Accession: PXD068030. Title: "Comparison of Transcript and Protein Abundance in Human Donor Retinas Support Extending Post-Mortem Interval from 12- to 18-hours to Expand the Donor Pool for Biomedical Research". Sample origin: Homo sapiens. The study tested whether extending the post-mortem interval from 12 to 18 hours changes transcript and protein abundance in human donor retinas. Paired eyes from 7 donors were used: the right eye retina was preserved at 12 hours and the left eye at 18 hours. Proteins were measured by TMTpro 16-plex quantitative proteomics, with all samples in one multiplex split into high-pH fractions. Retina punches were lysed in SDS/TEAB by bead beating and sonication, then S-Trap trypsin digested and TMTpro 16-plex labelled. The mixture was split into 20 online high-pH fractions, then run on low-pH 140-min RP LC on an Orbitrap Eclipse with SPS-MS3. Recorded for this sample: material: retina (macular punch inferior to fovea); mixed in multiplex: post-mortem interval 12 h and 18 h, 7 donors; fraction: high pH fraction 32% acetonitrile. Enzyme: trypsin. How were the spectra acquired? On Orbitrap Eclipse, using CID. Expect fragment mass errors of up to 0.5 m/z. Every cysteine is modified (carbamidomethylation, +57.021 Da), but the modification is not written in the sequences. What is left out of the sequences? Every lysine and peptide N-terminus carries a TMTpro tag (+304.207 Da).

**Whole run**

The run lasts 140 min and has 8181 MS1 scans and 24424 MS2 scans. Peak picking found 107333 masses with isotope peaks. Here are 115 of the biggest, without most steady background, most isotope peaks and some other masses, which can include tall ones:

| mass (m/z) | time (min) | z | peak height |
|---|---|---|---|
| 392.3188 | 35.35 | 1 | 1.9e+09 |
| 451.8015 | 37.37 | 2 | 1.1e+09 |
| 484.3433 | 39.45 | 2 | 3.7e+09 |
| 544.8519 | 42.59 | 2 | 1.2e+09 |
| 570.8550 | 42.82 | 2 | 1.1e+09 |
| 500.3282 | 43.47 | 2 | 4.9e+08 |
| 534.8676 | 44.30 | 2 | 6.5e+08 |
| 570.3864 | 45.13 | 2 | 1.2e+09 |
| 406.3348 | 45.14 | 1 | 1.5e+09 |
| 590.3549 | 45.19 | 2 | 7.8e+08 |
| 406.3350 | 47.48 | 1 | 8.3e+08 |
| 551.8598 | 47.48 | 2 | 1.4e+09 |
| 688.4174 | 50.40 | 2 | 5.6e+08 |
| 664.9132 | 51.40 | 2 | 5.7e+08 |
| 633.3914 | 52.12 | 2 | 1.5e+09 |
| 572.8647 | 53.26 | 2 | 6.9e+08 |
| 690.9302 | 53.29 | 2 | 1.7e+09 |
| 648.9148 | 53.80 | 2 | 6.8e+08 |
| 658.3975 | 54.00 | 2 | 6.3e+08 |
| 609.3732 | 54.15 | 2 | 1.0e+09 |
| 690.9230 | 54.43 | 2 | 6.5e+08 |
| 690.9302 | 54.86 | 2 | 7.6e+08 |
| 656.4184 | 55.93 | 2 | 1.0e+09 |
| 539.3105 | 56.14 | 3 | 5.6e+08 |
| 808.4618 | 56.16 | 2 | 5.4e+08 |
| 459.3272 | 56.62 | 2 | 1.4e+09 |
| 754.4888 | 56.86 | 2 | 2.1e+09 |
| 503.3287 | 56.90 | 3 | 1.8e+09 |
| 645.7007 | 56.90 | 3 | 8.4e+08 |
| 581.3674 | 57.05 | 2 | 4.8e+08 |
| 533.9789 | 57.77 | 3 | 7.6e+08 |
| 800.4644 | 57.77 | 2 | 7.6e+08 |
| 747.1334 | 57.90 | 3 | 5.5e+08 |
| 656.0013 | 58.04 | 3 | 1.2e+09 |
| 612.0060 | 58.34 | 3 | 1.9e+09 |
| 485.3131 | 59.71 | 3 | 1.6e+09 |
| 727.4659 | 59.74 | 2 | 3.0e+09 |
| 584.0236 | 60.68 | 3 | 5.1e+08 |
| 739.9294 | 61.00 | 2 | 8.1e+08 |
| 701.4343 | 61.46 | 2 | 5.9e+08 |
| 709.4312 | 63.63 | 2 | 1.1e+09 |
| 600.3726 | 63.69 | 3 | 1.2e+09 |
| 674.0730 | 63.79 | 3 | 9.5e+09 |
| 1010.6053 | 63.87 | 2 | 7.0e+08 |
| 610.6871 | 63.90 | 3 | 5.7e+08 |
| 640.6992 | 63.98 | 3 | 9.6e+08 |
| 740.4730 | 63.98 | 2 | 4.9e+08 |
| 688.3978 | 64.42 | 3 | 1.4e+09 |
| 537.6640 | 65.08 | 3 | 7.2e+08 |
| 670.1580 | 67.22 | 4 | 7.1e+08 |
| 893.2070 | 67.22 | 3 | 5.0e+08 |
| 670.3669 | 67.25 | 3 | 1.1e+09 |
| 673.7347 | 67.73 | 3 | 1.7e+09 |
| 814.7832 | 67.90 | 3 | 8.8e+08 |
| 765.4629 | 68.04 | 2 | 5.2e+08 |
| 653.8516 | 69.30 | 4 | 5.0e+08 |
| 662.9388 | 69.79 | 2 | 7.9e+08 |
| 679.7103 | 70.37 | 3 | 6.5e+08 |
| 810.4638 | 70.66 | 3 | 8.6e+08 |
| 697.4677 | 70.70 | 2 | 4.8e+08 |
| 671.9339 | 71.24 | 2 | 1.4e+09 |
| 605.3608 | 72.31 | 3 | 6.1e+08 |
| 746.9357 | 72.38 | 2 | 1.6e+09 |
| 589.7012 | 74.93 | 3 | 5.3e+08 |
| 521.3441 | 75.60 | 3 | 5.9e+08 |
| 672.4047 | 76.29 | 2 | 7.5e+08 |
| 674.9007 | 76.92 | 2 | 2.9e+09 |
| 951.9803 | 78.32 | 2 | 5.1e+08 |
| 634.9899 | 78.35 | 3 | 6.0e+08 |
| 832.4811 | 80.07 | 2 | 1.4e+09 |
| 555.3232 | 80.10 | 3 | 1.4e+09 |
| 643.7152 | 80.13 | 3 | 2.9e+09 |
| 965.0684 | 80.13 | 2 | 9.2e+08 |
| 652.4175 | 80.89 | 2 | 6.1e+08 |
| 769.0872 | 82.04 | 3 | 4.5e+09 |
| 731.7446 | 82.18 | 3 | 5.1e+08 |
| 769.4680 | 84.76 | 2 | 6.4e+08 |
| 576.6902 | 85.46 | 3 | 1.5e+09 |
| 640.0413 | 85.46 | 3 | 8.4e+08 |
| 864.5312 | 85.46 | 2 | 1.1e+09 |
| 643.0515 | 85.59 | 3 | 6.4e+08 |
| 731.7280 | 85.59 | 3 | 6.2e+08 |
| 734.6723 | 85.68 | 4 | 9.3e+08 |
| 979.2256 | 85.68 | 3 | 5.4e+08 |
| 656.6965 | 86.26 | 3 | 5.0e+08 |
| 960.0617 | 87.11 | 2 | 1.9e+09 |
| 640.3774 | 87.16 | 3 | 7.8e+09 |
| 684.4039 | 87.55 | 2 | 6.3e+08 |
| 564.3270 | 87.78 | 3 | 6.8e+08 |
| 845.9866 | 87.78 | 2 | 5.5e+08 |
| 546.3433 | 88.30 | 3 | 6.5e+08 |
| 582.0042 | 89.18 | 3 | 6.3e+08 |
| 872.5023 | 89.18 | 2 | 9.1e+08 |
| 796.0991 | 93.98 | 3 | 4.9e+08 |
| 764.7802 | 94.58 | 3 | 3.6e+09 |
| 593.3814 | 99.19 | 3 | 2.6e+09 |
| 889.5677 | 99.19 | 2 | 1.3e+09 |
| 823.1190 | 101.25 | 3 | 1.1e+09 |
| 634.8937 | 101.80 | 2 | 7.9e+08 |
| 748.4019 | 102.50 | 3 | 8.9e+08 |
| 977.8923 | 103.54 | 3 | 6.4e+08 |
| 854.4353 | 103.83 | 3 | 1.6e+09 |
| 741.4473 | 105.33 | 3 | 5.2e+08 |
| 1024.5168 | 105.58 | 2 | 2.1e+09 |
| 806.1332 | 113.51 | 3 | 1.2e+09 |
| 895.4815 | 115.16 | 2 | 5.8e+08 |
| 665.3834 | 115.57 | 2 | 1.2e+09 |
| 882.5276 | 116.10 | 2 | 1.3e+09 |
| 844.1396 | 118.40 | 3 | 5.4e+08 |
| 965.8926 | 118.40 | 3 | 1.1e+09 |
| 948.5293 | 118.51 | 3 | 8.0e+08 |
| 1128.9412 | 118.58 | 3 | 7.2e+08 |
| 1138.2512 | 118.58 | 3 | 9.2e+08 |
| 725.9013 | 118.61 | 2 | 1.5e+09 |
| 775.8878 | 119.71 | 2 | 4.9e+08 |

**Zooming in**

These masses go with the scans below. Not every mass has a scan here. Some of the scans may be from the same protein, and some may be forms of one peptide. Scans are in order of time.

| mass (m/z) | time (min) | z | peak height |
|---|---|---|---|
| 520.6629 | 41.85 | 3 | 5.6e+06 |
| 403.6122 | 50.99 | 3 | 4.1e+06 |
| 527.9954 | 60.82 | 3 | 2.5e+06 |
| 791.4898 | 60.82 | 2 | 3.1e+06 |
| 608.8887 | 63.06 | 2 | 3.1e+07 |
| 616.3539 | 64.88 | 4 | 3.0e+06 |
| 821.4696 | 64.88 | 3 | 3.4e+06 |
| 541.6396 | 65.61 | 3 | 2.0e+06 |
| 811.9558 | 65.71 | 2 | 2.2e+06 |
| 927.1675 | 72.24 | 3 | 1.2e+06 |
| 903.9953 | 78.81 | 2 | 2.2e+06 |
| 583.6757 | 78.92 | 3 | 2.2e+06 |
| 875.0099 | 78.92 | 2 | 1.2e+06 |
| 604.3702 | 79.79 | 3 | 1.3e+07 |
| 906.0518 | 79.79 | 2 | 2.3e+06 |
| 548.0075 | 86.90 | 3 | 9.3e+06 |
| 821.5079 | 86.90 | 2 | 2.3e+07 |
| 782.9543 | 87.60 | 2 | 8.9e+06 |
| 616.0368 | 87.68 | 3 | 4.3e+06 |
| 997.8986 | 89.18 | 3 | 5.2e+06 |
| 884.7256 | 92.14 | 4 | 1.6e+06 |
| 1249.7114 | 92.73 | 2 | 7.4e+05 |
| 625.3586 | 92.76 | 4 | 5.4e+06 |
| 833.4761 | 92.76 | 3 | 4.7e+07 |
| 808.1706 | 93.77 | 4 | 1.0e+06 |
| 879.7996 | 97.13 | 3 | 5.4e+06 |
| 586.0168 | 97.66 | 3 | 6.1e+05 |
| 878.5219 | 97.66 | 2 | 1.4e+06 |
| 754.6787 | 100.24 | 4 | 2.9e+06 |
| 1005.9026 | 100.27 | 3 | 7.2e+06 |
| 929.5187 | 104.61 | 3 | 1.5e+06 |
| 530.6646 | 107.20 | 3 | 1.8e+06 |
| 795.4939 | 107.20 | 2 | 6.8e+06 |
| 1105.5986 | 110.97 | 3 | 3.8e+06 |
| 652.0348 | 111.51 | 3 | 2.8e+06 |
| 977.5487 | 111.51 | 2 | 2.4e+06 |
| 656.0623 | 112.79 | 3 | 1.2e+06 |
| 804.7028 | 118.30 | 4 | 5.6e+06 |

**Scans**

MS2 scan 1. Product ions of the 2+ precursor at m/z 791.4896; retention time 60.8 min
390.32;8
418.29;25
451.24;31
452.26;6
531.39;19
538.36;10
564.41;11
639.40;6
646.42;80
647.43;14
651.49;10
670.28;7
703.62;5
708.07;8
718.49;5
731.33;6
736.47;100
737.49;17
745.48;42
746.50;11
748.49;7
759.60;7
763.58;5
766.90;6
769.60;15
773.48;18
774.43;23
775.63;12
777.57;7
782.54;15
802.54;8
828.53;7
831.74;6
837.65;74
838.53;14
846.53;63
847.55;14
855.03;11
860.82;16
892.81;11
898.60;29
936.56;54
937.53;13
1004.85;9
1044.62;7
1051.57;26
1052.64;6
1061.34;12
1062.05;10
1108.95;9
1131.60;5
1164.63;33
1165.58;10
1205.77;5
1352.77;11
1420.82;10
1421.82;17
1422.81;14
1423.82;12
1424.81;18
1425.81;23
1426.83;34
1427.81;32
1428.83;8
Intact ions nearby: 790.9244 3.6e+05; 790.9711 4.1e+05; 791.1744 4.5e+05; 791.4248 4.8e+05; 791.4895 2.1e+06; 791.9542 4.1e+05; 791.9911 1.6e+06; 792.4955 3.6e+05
What each peak is:
y1+ +K: 451.24
y2+ +S: 538.36
y3+ +T: 639.40
y4+ +P: 736.47
y5+ +T: 837.65
y6+ +V: 936.56
y7+ +D: 1051.57
y8+ +L: 1164.63
b1+ +L: 418.29
b2+ +L: 531.39
b3+ +D: 646.42
b4+ +V: 745.48
b5+ +T: 846.53
b7+ +PT: 1044.62
b8+ +S: 1131.60
y4-H2O+: 718.49
b5-H2O+: 828.53
a1+: 390.32
prec-H2O++: 782.54
y1+ 13C: 452.26
b3+ 13C: 647.43
y4+ 13C: 737.49
b4+ 13C: 746.50
y5+ 13C: 838.53
b5+ 13C: 847.55
y6+ 13C: 937.53
y7+ 13C: 1052.64
y8+ 13C: 1165.58
Best candidate: LLDVTPTSK (99%)

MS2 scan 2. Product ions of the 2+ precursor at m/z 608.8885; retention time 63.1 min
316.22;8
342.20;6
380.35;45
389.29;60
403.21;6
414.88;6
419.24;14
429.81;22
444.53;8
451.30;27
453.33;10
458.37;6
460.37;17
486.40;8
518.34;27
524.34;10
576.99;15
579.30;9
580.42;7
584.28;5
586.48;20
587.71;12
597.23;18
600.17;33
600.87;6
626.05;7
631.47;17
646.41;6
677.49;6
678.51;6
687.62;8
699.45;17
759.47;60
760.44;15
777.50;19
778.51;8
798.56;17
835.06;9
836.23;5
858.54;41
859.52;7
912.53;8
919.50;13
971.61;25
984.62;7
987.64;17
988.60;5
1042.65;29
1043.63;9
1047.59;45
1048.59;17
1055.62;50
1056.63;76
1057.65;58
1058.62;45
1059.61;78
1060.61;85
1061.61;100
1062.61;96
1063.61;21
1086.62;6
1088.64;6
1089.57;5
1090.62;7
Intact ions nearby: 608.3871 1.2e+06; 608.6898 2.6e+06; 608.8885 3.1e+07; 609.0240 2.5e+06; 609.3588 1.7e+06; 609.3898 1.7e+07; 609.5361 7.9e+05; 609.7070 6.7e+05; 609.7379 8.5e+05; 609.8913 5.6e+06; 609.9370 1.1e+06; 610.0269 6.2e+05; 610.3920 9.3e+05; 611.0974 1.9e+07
What each peak is:
y4+: 458.37
y5+ +Q: 586.48
y6+ +L: 699.45
y7+ +V: 798.56
b1+ +N: 419.24
b2+ +V: 518.34
b3+ +L: 631.47
b4+ +Q: 759.47
b5+ +V: 858.54
b6+ +L: 971.61
b7+ +A: 1042.65
y3-NH3+: 342.20
prec-H2O++: 600.17
b4+ 13C: 760.44
b5+ 13C: 859.52
b7+ 13C: 1043.63
Best candidate: NVLQVLAR (99%)

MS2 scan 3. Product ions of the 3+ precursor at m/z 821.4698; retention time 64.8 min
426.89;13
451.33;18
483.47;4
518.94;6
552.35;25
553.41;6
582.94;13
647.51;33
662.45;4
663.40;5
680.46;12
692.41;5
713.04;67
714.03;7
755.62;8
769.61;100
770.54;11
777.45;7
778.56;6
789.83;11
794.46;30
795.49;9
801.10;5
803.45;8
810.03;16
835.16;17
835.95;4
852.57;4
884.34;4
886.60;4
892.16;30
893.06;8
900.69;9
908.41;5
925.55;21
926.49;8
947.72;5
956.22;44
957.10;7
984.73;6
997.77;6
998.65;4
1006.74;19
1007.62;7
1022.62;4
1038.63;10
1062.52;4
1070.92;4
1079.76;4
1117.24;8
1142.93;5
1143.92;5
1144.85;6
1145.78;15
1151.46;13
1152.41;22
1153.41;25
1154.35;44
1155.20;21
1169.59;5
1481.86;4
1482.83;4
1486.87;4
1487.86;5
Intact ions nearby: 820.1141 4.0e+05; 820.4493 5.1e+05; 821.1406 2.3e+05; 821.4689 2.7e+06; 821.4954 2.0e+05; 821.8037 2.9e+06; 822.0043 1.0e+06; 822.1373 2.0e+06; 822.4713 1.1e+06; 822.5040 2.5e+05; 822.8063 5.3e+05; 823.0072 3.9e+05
What each peak is:
y1+ +K: 451.33
y2+ +T: 552.35
y3+ +Q: 680.46
y4+ +N: 794.46
y5+ +M: 925.55
y6+ +L: 1038.63
y7+ +M: 1169.59
b2+ +KD: 852.57
b2++: 426.89
b3++ +I: 483.47
b4++ +A: 518.94
b5++ +Q: 582.94
b6++ +E: 647.51
b7++ +M: 713.04
b8++ +L: 769.61
b9++ +M: 835.16
b10++ +N: 892.16
b11++ +Q: 956.22
b12++ +T: 1006.74
y3-H2O+: 662.45
y3-NH3+: 663.40
y4-NH3+: 777.45
y5-NH3+: 908.41
y2+ 13C: 553.41
y4+ 13C: 795.49
y5+ 13C: 926.49
Best candidate: KDIAQEMLMNQTK (99%)

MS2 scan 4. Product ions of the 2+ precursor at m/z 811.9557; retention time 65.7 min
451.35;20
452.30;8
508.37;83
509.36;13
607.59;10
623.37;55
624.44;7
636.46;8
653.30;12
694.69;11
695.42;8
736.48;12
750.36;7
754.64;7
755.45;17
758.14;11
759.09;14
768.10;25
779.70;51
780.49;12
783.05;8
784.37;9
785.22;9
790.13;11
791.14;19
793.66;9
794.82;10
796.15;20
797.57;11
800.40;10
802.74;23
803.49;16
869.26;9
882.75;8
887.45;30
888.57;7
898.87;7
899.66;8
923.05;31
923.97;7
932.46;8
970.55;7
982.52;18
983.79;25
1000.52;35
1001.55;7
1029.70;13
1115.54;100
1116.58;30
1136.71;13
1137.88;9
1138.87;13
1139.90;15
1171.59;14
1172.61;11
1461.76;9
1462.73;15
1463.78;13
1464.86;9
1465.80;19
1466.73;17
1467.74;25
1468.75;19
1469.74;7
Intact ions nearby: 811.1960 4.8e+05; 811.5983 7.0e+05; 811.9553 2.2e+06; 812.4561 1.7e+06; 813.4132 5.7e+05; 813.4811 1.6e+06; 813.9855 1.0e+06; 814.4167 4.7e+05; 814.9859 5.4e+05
What each peak is:
y1+ +K: 451.35
y2+ +G: 508.37
y3+ +N[+0.9840]: 623.37
y4+ +I: 736.48
y6+ +FS: 970.55
y8+ +SN: 1171.59
b1+ +F: 452.30
b3+ +SN: 653.30
b4+ +F: 800.40
b5+ +S: 887.45
b6+ +I: 1000.52
b7+ +N[+0.9840]: 1115.54
b6-H2O+: 982.52
y2+ 13C: 509.36
y3+ 13C: 624.44
b5+ 13C: 888.57
b6+ 13C: 1001.55
b7+ 13C: 1116.58
Best candidate: FSNFSIN[+0.9840]GK (99%)

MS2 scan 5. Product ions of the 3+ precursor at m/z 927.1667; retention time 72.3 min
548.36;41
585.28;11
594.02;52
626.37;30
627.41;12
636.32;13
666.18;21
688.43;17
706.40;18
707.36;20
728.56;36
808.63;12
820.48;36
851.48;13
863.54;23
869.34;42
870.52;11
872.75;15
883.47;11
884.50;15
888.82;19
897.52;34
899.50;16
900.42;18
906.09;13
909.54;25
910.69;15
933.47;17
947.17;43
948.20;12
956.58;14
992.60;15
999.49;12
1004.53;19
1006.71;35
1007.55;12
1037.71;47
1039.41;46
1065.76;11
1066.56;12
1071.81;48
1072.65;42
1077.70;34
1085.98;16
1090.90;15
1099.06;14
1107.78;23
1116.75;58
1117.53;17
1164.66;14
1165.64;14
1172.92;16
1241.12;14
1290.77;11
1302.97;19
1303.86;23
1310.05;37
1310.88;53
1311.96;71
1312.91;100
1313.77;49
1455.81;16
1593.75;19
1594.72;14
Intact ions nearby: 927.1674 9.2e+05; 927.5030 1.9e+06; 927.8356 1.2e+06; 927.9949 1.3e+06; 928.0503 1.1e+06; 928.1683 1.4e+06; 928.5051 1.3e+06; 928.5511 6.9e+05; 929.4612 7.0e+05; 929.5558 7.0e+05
What each peak is:
y6+: 626.37
y8++ +QK: 594.02
y11+ +PGD: 1455.81
y11++: 728.56
y12++ +C: 808.63
y13++ +C: 888.82
y19++: 1172.92
b3+ +MAE: 636.32
b4+ +A: 707.36
b5+ +L: 820.48
b6+ +L: 933.47
b7+ +A: 1004.53
b8+ +C: 1164.66
b12+: 1593.75
b14++ +QK: 1077.70
y6+ 13C: 627.41
b12+ 13C: 1594.72
Best candidate: MAEALLACCPGDQKPGILAR (99%)

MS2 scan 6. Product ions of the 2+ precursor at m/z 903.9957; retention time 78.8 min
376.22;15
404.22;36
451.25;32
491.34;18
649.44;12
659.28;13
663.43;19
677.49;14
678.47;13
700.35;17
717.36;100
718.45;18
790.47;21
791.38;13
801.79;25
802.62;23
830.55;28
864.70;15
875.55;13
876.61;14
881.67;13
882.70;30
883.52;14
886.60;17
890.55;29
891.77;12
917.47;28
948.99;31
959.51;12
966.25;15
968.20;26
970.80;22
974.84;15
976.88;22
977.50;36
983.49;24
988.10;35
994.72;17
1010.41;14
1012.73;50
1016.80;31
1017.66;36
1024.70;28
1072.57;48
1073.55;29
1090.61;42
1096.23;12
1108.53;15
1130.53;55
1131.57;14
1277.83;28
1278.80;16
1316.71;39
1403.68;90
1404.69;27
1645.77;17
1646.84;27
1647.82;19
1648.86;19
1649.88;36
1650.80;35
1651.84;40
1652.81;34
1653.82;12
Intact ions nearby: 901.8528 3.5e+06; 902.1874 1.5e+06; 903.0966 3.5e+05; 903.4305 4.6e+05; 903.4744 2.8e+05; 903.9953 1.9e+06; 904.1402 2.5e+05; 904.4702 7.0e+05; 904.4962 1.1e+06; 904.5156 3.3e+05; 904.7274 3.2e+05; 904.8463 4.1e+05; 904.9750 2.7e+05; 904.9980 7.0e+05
What each peak is:
y6+: 717.36
y7+ +I: 830.55
y8+ +S: 917.47
y10+ +GV: 1073.55
y11+ +G: 1130.53
y12+ +W: 1316.71
y13+ +S: 1403.68
b1+ +V: 404.22
b2+ +S: 491.34
b3+ +W: 677.49
b5+ +GG: 791.38
b6+ +V: 890.55
b7+ +S: 977.50
b8+ +I: 1090.61
y6-NH3+: 700.35
b3-H2O+: 659.28
b7-H2O+: 959.51
b8-H2O+: 1072.57
a1+: 376.22
a3+: 649.44
y6+ 13C: 718.45
y11+ 13C: 1131.57
y13+ 13C: 1404.69
Best candidate: VSWGGVSIPNSPFR (99%)

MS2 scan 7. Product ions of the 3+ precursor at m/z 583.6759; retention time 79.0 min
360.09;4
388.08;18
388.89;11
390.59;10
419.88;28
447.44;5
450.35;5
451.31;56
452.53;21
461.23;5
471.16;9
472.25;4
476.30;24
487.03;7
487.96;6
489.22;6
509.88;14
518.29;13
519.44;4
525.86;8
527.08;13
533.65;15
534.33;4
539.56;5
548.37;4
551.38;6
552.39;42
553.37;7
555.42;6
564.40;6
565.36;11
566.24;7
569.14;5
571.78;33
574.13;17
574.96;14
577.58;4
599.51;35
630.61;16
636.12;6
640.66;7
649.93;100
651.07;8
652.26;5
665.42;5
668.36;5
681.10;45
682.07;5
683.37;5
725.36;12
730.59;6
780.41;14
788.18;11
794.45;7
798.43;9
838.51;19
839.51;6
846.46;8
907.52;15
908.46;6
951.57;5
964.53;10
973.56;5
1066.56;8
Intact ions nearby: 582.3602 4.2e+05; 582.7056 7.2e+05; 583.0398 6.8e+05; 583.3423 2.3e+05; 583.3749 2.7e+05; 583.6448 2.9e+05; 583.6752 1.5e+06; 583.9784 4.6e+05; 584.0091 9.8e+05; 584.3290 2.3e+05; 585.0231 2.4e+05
What each peak is:
y1+ +K: 451.31
y2+ +T: 552.39
y3+ +M: 683.37
y4+ +D: 798.43
b2+ +YS: 555.42
b3+ +I: 668.36
b4+ +G: 725.36
b5+ +L: 838.51
b5++: 419.88
b6+ +L: 951.57
b6++: 476.30
b7+ +D: 1066.56
b7++: 533.65
b8++ +M: 599.51
b9++ +T: 649.93
y3-H2O+: 665.42
y4-H2O+: 780.41
y2+ 13C: 553.37
b5+ 13C: 839.51
Best candidate: YSIGLLDMTK (99%)

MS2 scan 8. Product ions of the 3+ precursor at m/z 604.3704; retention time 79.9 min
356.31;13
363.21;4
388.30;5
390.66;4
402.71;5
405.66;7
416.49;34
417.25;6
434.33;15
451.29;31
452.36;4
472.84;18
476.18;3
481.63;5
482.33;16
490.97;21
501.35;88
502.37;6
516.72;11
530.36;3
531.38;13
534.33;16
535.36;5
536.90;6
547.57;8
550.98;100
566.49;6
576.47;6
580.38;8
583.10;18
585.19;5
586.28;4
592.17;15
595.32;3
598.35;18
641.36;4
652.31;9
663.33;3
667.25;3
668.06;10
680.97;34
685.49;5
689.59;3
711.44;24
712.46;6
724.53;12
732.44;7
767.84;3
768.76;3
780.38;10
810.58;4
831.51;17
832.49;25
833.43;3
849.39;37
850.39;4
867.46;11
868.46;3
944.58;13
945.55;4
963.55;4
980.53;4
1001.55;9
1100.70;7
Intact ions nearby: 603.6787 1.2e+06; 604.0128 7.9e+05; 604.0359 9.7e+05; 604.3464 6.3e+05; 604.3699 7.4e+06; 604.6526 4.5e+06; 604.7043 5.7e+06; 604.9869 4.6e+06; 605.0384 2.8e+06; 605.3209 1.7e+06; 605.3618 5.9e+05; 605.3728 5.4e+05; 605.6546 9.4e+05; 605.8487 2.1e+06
What each peak is:
y1+ +K: 451.29
y2+ +M[+15.9949]: 598.35
y3+ +L: 711.44
y3++: 356.31
y4+ +V: 810.58
y5+ +G: 867.46
y6+ +I: 980.53
y6++: 490.97
b5+: 732.44
b6+ +V: 831.51
b6++: 416.49
b7+ +I: 944.58
b7++: 472.84
b8+ +G: 1001.55
b8++: 501.35
b9+ +V: 1100.70
b9++: 550.98
b11++ +LM[+15.9949]: 680.97
y2-H2O+: 580.38
y6-NH3+: 963.55
b3-H2O+: 530.36
y1-NH3+ or y5++: 434.33
y1+ 13C: 452.36
y3+ 13C: 712.46
y5+ 13C: 868.46
b7+ 13C: 945.55
Best candidate: ADGLAVIGVLM[+15.9949]K (99%)

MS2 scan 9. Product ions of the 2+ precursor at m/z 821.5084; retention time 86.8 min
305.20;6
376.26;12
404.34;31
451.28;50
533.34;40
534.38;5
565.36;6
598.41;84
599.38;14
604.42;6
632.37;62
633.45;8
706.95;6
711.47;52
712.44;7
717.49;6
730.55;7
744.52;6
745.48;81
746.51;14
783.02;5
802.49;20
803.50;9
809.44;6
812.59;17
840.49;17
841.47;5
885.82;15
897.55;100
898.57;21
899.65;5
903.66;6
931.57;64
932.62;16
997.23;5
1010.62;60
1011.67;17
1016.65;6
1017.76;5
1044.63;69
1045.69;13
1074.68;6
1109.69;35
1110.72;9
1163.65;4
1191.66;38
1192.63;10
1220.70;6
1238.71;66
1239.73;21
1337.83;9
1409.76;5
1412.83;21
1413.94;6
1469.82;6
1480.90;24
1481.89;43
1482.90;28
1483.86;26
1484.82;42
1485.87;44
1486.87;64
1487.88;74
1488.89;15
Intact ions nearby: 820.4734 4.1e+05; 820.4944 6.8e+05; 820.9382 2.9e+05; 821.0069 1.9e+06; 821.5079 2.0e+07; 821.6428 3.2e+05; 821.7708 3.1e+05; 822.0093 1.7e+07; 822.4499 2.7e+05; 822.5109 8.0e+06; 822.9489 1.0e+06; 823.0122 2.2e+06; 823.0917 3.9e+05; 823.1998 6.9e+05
What each peak is:
y1+ +K: 451.28
y2+ +F: 598.41
y3+ +I: 711.47
y4+ +E: 840.49
y5+ +G: 897.55
y6+ +L: 1010.62
y7+ +V: 1109.69
y8+ +E: 1238.71
b1+ +V: 404.34
b2+ +E: 533.34
b3+ +V: 632.37
b4+ +L: 745.48
b5+ +G: 802.49
b6+ +E: 931.57
b7+ +I: 1044.63
b8+ +F: 1191.66
y8-H2O+: 1220.70
a1+: 376.26
a3+: 604.42
a4+: 717.49
a7+: 1016.65
a8+: 1163.65
prec-H2O++: 812.59
b2+ 13C: 534.38
y2+ 13C: 599.38
b3+ 13C: 633.45
y3+ 13C: 712.44
b4+ 13C: 746.51
b5+ 13C: 803.50
y4+ 13C: 841.47
y5+ 13C: 898.57
b6+ 13C: 932.62
y6+ 13C: 1011.67
b7+ 13C: 1045.69
y7+ 13C: 1110.72
b8+ 13C: 1192.63
y8+ 13C: 1239.73
Best candidate: VEVLGEIFK (99%)

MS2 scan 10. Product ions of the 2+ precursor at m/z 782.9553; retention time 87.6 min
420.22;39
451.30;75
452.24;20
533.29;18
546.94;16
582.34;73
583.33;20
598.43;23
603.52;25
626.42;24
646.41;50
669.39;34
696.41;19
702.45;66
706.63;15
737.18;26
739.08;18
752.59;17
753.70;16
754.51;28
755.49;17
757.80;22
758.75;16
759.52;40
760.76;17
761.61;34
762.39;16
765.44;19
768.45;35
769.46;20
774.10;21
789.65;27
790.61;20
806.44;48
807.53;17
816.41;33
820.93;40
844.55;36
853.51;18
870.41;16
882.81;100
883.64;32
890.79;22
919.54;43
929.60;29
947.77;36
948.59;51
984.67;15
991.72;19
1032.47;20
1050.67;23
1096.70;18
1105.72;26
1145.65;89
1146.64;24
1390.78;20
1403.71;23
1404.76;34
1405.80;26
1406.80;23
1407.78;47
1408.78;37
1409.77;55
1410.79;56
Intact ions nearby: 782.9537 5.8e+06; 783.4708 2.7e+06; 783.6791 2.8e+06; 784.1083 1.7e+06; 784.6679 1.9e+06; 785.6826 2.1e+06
What each peak is:
y7+: 806.44
y8+ +I: 919.54
y9+ +L: 1032.47
y10+ +L: 1145.65
b1+ +D: 420.22
b2+ +L: 533.29
b3+ +L: 646.41
b4+ +I: 759.52
b5+ +G: 816.41
b6+ +I: 929.60
b10+: 1390.78
a8+: 1105.72
prec-H2O++: 774.10
y7+ 13C: 807.53
y10+ 13C: 1146.64
Best candidate: DLLIGIFGQER (99%)

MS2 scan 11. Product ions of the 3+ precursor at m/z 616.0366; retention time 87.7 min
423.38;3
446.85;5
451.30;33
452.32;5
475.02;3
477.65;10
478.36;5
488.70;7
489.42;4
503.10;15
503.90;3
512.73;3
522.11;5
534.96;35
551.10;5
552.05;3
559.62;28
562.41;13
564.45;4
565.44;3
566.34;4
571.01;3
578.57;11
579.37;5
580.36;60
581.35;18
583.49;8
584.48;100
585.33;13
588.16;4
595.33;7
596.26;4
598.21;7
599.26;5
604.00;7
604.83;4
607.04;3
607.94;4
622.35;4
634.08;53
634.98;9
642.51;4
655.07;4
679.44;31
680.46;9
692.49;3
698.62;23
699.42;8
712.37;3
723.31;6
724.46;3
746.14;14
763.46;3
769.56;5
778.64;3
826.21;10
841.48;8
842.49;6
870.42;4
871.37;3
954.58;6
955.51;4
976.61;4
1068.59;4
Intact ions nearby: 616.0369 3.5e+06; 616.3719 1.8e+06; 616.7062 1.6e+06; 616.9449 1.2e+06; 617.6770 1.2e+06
What each peak is:
y1+ +K: 451.30
y2+ +E: 580.36
y3+ +V: 679.44
y4+ +V: 778.64
y5++ +N: 446.85
y6++ +I: 503.10
b3+ +LFF: 712.37
b4+ +E: 841.48
b5+ +I: 954.58
b5++: 477.65
b6+ +N: 1068.59
b6++: 534.96
b7++ +V: 584.48
b8++ +V: 634.08
b9++ +E: 698.62
y2-H2O+: 562.41
y1+ 13C: 452.32
y2+ 13C: 581.35
y3+ 13C: 680.46
b5+ 13C: 955.51
Best candidate: LFFEINVVEK (99%)

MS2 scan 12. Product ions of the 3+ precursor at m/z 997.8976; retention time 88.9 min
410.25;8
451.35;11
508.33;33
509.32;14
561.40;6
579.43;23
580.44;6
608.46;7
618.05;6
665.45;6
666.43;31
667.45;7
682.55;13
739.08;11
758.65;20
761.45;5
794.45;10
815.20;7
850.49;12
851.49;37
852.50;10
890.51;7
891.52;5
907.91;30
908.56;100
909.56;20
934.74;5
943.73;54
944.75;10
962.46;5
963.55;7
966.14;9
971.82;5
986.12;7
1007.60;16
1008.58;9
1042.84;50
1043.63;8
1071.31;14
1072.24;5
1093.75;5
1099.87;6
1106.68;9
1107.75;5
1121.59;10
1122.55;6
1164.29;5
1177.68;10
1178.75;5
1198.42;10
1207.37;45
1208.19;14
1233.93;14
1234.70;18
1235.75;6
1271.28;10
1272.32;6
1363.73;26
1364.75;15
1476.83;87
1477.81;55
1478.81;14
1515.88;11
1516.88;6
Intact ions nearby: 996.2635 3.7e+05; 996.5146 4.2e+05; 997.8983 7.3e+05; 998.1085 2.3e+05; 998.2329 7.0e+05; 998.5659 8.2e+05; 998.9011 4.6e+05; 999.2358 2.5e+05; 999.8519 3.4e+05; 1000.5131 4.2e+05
What each peak is:
y1+ +K: 451.35
y2+ +G: 508.33
y3+ +A: 579.43
y4+ +S: 666.43
y5+ +Q: 794.45
y6+ +G: 851.49
y7+ +G: 908.56
y8+ +V: 1007.60
y9+ +V: 1106.68
y10+ +A: 1177.68
y13+ +PQI: 1515.88
y13++: 758.65
y14++ +L: 815.20
b5+: 761.45
b8+ +SCL: 1121.59
b9+ +L: 1234.70
b10+ +E: 1363.73
b10++: 682.55
b11+ +L: 1476.83
b11++: 739.08
b14++ +PQI: 907.91
b15++ +A: 943.73
b17++ +VV: 1042.84
b18++ +G: 1071.31
b19++ +G: 1099.87
b21++ +QS: 1207.37
b23++ +AG: 1271.28
y7-H2O+: 890.51
b15-H2O++: 934.74
b21-H2O++: 1198.42
b22-H2O++: 1233.93
y2+ 13C: 509.32
y3+ 13C: 580.44
y4+ 13C: 667.45
y6+ 13C: 852.50
y7+ 13C: 909.56
y9+ 13C: 1107.75
b8+ 13C: 1122.55
y10+ 13C: 1178.75
b9+ 13C: 1235.75
b10+ 13C: 1364.75
b11+ 13C: 1477.81
y13+ 13C: 1516.88
Best candidate: SALGQSCLLELPQIAVVGGQSAGK (99%)

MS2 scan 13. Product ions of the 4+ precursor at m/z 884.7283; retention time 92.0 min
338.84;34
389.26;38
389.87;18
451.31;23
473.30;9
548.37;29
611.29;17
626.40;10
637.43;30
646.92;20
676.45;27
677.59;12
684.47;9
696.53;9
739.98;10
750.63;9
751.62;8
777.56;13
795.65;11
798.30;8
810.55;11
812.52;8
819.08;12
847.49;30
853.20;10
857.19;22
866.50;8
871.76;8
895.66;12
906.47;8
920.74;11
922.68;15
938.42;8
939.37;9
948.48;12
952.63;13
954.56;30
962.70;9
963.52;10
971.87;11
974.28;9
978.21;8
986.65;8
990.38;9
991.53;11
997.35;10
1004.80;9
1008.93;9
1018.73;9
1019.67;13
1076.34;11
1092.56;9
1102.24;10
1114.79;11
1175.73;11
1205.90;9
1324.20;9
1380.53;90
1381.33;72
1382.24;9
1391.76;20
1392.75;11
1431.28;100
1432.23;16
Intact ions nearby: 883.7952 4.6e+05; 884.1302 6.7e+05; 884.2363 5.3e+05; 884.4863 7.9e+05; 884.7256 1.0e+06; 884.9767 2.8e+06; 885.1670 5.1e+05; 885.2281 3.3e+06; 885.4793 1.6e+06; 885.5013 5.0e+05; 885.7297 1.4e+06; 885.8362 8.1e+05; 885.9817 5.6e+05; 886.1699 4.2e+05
What each peak is: none
Best candidate: unknown

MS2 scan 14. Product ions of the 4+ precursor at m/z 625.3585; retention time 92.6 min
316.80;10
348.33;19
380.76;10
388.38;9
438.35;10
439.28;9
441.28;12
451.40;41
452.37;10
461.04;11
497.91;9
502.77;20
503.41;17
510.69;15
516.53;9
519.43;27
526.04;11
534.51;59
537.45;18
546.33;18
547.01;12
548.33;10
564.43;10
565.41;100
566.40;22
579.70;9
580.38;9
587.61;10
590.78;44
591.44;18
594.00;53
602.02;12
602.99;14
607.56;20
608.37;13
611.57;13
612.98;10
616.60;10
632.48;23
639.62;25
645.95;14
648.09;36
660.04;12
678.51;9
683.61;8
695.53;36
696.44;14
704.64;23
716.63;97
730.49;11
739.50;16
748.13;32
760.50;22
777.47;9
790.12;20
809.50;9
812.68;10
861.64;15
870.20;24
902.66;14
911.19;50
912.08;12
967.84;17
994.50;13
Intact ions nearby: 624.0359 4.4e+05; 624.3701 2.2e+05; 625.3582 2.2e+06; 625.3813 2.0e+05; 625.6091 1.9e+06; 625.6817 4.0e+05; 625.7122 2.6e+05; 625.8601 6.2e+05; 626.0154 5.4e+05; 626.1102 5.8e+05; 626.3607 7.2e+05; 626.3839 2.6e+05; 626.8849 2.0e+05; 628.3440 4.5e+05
What each peak is:
y1+ +K: 451.40
y2+ +N: 565.41
y3+ +L: 678.51
y6++ +FQN: 534.51
y8++ +NI: 648.09
y9++ +L: 704.64
y10++ +S: 748.13
y11++ +E: 812.68
y12++ +D: 870.20
b2+ +TL: 519.43
b3+ +L: 632.48
b4+ +Q: 760.50
b8++: 602.99
b9++ +N: 660.04
b10++ +I: 716.63
b11++ +F: 790.12
b13++ +QN: 911.19
b14++ +L: 967.84
b8-H2O++: 594.00
y1+ 13C: 452.37
y2+ 13C: 566.40
Best candidate: TLLQDESLNIFQNLNK (99%)

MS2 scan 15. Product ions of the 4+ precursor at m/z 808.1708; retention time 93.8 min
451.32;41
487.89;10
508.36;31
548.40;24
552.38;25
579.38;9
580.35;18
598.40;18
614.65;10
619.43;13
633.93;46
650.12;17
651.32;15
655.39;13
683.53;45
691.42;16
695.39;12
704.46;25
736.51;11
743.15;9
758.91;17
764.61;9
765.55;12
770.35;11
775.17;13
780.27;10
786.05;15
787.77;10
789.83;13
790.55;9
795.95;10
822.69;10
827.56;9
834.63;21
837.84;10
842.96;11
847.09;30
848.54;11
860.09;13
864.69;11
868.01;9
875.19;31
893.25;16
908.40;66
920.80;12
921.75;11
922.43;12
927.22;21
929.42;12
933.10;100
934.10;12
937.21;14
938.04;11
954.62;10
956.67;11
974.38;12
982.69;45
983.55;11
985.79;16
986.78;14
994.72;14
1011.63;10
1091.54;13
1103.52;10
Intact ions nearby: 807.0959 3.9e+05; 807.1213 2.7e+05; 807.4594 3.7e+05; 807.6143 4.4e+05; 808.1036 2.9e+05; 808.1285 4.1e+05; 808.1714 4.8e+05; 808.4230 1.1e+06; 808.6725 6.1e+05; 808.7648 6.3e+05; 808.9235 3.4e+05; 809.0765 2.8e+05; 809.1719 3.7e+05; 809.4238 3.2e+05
What each peak is:
y1+ +K: 451.32
y2+ +G: 508.36
y12++: 847.09
y13++ +G: 875.19
y14++ +N[+0.9840]: 933.10
y15++ +V: 982.69
b4+: 827.56
b6+ +M[+15.9949]E: 1103.52
b7++ +Y: 633.93
b8++ +V: 683.53
Best candidate: LYFVM[+15.9949]EYVN[+0.9840]GGDLMYHIQQVGK (80%); or LYFVM[+15.9949]EYVNGGDLMYHIQQ[+0.9840]VGK (10%)
The site of the modification is ambiguous.

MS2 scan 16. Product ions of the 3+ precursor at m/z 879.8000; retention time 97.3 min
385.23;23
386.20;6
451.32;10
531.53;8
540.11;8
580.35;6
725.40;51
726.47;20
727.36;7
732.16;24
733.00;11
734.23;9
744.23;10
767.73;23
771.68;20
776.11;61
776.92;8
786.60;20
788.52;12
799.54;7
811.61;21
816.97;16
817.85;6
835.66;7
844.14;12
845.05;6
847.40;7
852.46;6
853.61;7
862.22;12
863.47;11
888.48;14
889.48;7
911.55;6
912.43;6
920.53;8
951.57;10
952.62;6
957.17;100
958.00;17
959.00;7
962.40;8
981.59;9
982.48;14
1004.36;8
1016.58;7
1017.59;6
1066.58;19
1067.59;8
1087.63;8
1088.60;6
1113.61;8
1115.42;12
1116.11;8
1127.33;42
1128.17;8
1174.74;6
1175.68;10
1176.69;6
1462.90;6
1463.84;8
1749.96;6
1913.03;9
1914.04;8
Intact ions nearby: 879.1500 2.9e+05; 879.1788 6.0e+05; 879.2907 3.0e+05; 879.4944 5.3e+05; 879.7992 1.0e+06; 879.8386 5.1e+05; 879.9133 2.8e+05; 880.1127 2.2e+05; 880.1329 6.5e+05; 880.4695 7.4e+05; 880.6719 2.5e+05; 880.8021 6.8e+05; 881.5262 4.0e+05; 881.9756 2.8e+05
What each peak is:
y3+ +PLR: 385.23
y6+ +PGW: 725.40
y7+ +Y: 888.48
y8+ +Q: 1016.58
y9+ +A: 1087.63
y13++: 786.60
y14++ +D: 844.14
b5+: 788.52
b6+ +Y: 951.57
b7+ +D: 1066.58
b11++: 776.11
b12++ +A: 811.61
b13+ +Q: 1749.96
b14+ +Y: 1913.03
b14++: 957.17
b17++ +PGW: 1127.33
b18++ +P: 1175.68
y3+ 13C: 386.20
y6+ 13C: 726.47
y7+ 13C: 889.48
b6+ 13C: 952.62
y8+ 13C: 1017.59
b7+ 13C: 1067.59
y9+ 13C: 1088.60
b14+ 13C: 1914.04
Best candidate: ITIGVYDPCNLAQYPGWPLR (90%)

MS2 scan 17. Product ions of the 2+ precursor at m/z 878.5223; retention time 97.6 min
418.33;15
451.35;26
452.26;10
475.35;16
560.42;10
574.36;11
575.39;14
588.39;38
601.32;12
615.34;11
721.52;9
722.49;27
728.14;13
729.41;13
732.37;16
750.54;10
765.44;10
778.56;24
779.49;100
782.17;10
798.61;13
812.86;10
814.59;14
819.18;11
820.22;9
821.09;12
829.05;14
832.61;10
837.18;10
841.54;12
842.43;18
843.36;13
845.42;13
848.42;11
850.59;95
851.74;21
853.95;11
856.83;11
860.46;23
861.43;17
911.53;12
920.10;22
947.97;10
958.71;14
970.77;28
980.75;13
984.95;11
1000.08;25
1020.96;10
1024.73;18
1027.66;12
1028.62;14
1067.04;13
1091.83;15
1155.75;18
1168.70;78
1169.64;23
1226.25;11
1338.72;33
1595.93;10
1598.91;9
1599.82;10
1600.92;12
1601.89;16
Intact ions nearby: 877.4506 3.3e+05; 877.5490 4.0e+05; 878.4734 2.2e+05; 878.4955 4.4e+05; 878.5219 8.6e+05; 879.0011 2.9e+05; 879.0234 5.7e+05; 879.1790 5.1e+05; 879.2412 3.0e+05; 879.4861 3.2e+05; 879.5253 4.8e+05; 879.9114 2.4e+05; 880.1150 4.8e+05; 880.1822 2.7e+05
What each peak is:
y5+: 601.32
y6+ +M: 732.37
y7+ +L: 845.42
y10+ +PLL: 1168.70
y12+ +GL: 1338.72
b1+ +L: 418.33
b2+ +G: 475.35
b3+ +L: 588.39
b5+ +PL: 798.61
b6+ +L: 911.53
b7+ +L: 1024.73
b8+ +M: 1155.75
a3+: 560.42
y10+ 13C: 1169.64
Best candidate: LGLPLLLMPEEAR (99%)

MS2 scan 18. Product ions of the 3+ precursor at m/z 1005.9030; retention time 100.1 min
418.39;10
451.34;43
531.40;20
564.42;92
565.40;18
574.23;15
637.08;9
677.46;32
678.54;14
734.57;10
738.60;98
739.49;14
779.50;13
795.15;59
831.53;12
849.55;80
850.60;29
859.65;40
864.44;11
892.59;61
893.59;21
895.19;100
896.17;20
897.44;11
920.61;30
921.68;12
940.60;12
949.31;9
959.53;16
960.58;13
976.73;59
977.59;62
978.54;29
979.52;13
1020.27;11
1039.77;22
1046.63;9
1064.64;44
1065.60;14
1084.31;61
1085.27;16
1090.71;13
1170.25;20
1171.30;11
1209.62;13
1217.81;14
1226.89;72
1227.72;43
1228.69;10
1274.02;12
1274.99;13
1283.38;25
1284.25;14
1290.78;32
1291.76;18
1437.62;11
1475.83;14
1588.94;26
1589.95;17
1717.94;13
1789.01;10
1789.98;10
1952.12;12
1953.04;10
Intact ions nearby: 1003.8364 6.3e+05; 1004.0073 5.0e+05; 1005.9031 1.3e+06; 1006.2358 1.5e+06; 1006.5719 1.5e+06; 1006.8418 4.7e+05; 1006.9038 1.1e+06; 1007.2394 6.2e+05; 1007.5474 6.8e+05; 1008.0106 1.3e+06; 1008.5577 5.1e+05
What each peak is:
y1+ +K: 451.34
y2+ +L: 564.42
y3+ +I: 677.46
y4+ +G: 734.57
y5+ +N[+0.9840]: 849.55
y6+ +A: 920.61
y7+ +G: 977.59
y8+ +S: 1064.64
y9+ +Y: 1227.72
b1+ +I: 418.39
b2+ +I: 531.40
b4+ +TM[+15.9949]: 779.50
b5+ +L: 892.59
b7+ +PT: 1090.71
b9+ +SI: 1290.78
b11+ +NA: 1475.83
b11++: 738.60
b12+ +I: 1588.94
b12++: 795.15
b13+ +E: 1717.94
b13++: 859.65
b14+ +A: 1789.01
b14++: 895.19
b15+ +Y: 1952.12
b15++: 976.73
b16++ +S: 1020.27
b18++ +GA: 1084.31
b20++ +N[+0.9840]G: 1170.25
b21++ +I: 1226.89
b22++ +L: 1283.38
y5-H2O+: 831.53
y7-H2O+: 959.53
y8-H2O+: 1046.63
y9-H2O+: 1209.62
b17-H2O++: 1039.77
b21-H2O++: 1217.81
y2+ 13C: 565.40
y3+ 13C: 678.54
y5+ 13C: 850.60
b5+ 13C: 893.59
y6+ 13C: 921.68
y7+ 13C: 978.54
y8+ 13C: 1065.60
y9+ 13C: 1228.69
b9+ 13C: 1291.76
b12+ 13C: 1589.95
b14+ 13C: 1789.98
b15+ 13C: 1953.04
Best candidate: IITM[+15.9949]LPTSINAIEAYSGAN[+0.9840]GILK (98%)

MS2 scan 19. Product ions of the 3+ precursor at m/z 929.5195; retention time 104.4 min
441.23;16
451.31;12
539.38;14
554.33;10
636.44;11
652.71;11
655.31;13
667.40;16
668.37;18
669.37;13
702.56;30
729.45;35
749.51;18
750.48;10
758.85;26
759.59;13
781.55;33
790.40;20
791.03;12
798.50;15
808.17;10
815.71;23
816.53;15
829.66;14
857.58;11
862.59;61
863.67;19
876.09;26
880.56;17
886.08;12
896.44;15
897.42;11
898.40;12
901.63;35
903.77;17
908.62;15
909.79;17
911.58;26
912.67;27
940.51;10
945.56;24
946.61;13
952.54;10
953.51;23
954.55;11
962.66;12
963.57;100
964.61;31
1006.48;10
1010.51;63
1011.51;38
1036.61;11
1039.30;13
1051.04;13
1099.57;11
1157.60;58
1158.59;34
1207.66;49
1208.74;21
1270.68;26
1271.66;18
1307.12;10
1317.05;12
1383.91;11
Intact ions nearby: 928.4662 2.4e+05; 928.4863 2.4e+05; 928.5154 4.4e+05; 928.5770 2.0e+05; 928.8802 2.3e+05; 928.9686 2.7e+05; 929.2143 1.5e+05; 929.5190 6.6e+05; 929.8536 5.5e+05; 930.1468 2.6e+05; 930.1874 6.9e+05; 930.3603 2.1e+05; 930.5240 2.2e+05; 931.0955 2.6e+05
What each peak is:
y4+: 539.38
y5+ +E: 668.37
y6+ +I: 781.55
y7+ +D: 896.44
y8+ +G: 953.51
y9+ +G: 1010.51
y10+ +F: 1157.60
y11+ +L: 1270.68
y14++ +PVL: 790.40
y16++ +PF: 912.67
b4+: 749.51
b5+ +I: 862.59
b6+ +T: 963.57
b8+ +PF: 1207.66
b12++: 815.71
b6-H2O+: 945.56
b14-H2O++: 908.62
b4+ 13C: 750.48
b5+ 13C: 863.67
b6-H2O+ 13C: 946.61
y8+ 13C: 954.55
b6+ 13C: 964.61
y9+ 13C: 1011.51
y10+ 13C: 1158.59
b8+ 13C: 1208.74
y11+ 13C: 1271.66
Best candidate: ETTLITPFPVLLFGGDIEVQHR (99%)

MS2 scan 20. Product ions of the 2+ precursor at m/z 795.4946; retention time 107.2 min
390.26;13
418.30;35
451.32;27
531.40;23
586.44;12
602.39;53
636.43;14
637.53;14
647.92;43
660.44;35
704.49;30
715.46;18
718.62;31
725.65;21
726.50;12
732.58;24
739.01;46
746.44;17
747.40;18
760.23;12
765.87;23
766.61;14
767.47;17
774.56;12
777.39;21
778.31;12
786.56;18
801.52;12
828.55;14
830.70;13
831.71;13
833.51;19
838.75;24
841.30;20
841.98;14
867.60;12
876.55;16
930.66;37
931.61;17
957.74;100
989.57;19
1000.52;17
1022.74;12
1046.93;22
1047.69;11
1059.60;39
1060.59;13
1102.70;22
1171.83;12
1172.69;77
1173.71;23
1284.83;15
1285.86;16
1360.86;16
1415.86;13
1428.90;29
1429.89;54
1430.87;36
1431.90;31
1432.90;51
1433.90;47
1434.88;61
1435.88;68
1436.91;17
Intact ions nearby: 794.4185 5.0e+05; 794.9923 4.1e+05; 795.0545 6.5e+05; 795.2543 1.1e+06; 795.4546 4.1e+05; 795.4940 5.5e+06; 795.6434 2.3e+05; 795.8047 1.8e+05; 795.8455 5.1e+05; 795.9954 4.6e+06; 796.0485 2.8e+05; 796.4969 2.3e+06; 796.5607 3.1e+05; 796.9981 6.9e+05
What each peak is:
y7+: 801.52
y8+ +E: 930.66
y9+ +E: 1059.60
y10+ +L: 1172.69
b1+ +L: 418.30
b2+ +L: 531.40
b3+ +E: 660.44
b5+ +ES: 876.55
b6+ +L: 989.57
b7+ +L: 1102.70
b10+ +SLI: 1415.86
b9-H2O+: 1284.83
a1+: 390.26
prec-H2O++: 786.56
y8+ 13C: 931.61
y9+ 13C: 1060.59
y10+ 13C: 1173.71
Best candidate: LLEESLLSLIR (99%)

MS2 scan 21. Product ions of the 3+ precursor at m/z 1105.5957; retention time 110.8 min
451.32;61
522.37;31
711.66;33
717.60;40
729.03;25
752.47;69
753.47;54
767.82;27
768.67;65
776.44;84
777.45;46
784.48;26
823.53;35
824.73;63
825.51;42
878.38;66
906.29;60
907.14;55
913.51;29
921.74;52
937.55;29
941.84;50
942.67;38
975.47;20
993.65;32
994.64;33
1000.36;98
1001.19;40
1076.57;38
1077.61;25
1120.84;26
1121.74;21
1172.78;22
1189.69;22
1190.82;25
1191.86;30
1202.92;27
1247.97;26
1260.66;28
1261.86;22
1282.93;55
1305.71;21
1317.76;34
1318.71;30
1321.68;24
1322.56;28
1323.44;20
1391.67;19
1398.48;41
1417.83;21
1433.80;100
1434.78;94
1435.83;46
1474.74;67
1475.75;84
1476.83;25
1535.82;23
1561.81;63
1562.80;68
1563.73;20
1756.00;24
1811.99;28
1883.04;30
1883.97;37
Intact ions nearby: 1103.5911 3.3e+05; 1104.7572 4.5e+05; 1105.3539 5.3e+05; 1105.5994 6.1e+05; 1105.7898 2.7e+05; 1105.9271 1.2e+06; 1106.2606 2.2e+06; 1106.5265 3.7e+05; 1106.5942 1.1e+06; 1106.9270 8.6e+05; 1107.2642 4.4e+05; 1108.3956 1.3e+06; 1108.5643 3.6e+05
What each peak is:
y1+ +K: 451.32
y4+ +GDE: 752.47
y5+ +A: 823.53
y7+ +GL: 993.65
y11+: 1433.80
y11++: 717.60
b4+: 776.44
b13++: 824.73
b14++ +Y: 906.29
b15++ +A: 941.84
y7-H2O+: 975.47
b6-NH3+: 913.51
b4+ 13C: 777.45
y11+ 13C: 1434.78
Best candidate: WDAVPGASGYLILYAPLTEGLAGDEK (90%)

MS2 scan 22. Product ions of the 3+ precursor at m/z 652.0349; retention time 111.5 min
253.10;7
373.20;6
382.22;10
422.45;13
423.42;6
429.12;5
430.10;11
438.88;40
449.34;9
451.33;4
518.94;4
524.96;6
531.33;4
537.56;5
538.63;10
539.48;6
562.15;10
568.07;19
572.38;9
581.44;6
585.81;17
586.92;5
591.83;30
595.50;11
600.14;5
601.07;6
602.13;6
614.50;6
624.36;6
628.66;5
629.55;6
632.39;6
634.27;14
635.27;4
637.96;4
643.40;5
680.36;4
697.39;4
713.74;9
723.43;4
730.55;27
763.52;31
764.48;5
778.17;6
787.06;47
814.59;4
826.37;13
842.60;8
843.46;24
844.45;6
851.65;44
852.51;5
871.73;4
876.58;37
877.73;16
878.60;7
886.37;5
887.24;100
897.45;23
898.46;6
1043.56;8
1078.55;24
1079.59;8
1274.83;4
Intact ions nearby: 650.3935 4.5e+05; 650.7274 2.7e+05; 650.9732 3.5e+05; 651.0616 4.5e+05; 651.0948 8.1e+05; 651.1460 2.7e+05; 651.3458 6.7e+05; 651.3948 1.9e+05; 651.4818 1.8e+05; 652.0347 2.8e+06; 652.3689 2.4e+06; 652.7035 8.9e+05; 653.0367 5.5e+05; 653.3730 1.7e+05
What each peak is:
y2+ +AY: 253.10
y3+ +E: 382.22
y6+ +NAI: 680.36
y10+: 1078.55
b2+ +II: 531.33
b3+ +T: 632.39
b4+ +M: 763.52
b5+ +L: 876.58
b5++: 438.88
b8++ +PTS: 581.44
b9+ +I: 1274.83
b9++: 637.96
b11++ +NA: 730.55
b12++ +I: 787.06
b13++ +E: 851.65
b14++ +A: 887.24
b3-H2O+: 614.50
b8-H2O++: 572.38
b13-H2O++: 842.60
b4+ 13C: 764.48
b5+ 13C: 877.73
y10+ 13C: 1079.59
Best candidate: IITMLPTSINAIEAY (90%)

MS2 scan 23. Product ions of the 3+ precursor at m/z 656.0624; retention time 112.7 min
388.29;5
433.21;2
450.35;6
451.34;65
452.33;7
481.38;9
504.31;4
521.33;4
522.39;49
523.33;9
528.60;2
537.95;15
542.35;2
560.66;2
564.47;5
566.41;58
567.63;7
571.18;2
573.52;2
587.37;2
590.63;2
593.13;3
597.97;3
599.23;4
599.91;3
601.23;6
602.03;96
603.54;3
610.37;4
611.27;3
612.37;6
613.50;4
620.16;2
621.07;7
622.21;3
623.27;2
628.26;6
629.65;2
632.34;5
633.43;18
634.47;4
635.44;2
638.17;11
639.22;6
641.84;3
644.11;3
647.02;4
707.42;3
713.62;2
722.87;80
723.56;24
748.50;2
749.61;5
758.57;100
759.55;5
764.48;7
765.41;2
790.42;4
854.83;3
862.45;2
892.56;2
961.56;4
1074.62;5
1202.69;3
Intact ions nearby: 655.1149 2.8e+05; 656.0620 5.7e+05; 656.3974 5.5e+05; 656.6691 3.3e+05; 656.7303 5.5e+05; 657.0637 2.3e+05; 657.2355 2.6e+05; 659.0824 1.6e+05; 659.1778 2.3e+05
What each peak is:
y1+ +K: 451.34
y2+ +A: 522.39
y4+ +LE: 764.48
y6+ +GA: 892.56
b3+ +N[+0.9840]LV: 632.34
b5+ +TE: 862.45
b6+ +V: 961.56
b6++: 481.38
b7+ +L: 1074.62
b7++: 537.95
b8++ +G: 566.41
b9+ +A: 1202.69
b9++: 602.03
b11++ +LE: 722.87
b12++ +A: 758.57
y3-H2O+: 633.43
y1+ 13C: 452.33
y2+ 13C: 523.33
y4+ 13C: 765.41
Best candidate: N[+0.9840]LVTEVLGALEAK (95%)

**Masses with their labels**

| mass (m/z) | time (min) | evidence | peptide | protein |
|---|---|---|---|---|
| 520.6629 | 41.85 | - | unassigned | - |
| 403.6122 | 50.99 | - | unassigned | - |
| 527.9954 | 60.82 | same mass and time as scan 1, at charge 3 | LLDVTPTSK | PDE6C |
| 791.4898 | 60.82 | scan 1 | LLDVTPTSK | PDE6C |
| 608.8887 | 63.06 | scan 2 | NVLQVLAR | REEP6 |
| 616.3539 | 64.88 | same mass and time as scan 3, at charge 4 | KDIAQEMLMNQTK | PDE6C |
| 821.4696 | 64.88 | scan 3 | KDIAQEMLMNQTK | PDE6C |
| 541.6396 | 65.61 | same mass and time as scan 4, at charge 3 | FSNFSIN[+0.9840]GK | NBEA |
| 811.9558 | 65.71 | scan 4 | FSNFSIN[+0.9840]GK | NBEA |
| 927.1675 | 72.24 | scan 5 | MAEALLACCPGDQKPGILAR | SYNE3 |
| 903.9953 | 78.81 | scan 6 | VSWGGVSIPNSPFR | FLNA |
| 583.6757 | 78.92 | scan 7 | YSIGLLDMTK | PDE6C |
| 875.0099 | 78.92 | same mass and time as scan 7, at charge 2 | YSIGLLDMTK | PDE6C |
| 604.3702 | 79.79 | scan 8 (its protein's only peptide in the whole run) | ADGLAVIGVLM[+15.9949]K | CA1 (rests on one peptide) |
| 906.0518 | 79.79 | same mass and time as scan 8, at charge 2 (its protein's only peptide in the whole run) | ADGLAVIGVLM[+15.9949]K | CA1 (rests on one peptide) |
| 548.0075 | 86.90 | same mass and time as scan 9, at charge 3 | VEVLGEIFK | PDE6C |
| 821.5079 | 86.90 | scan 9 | VEVLGEIFK | PDE6C |
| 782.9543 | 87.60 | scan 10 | DLLIGIFGQER | SYNE3 |
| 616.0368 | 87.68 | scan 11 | LFFEINVVEK | PDE6C |
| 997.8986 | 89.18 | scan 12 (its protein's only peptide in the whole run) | SALGQSCLLELPQIAVVGGQSAGK | DNM3 (rests on one peptide) |
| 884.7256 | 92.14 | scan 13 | unassigned | - |
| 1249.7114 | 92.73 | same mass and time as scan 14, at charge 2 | TLLQDESLNIFQNLNK | PDE6C |
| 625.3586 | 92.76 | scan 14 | TLLQDESLNIFQNLNK | PDE6C |
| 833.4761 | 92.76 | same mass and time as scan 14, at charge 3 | TLLQDESLNIFQNLNK | PDE6C |
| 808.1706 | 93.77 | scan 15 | LYFVM[+15.9949]EYVN[+0.9840]GGDLMYHIQQVGK (site uncertain) | PRKCA |
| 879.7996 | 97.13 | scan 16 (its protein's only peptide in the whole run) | ITIGVYDPCNLAQYPGWPLR | ATG7 (rests on one peptide) |
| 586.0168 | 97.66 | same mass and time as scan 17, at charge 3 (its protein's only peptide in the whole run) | LGLPLLLMPEEAR | TSEN34 (rests on one peptide) |
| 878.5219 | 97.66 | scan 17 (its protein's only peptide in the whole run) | LGLPLLLMPEEAR | TSEN34 (rests on one peptide) |
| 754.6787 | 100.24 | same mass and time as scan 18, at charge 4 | IITM[+15.9949]LPTSINAIEAYSGAN[+0.9840]GILK | HIBADH |
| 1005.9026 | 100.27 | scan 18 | IITM[+15.9949]LPTSINAIEAYSGAN[+0.9840]GILK | HIBADH |
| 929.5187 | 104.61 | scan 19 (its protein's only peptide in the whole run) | ETTLITPFPVLLFGGDIEVQHR | DHX29 (rests on one peptide) |
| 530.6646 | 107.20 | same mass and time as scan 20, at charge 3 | LLEESLLSLIR | SYNE3 |
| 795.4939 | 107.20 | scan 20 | LLEESLLSLIR | SYNE3 |
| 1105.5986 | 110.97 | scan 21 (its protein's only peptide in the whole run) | WDAVPGASGYLILYAPLTEGLAGDEK | COL14A1 (rests on one peptide) |
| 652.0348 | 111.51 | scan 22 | IITMLPTSINAIEAY | HIBADH |
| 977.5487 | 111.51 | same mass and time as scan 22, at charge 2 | IITMLPTSINAIEAY | HIBADH |
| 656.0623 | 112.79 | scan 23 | N[+0.9840]LVTEVLGALEAK | REEP6 |
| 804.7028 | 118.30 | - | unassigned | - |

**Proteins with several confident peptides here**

- Scans 1, 3, 7, 9, 11 and 14: 6 peptides of Cone cGMP-specific 3',5'-cyclic phosphodiesterase subunit alpha' (PDE6C, P51160). These scans cover residues 30-38, 114-122, 277-286, 449-461, 528-537 and 640-655 of its 858 residues.
- Scans 2 and 23: 2 peptides of Receptor expression-enhancing protein 6 (REEP6, Q96HR9). These scans cover residues 16-28 and 172-179 of its 211 residues.
- Scans 5, 10 and 20: 3 peptides of Nesprin-3 (SYNE3, Q6ZMZ3). These scans cover residues 67-86, 504-514 and 742-752 of its 975 residues.
- Scans 18 and 22: 2 peptides of 3-hydroxyisobutyrate dehydrogenase, mitochondrial (HIBADH, P31937). These scans cover residues 99-121 of its 336 residues.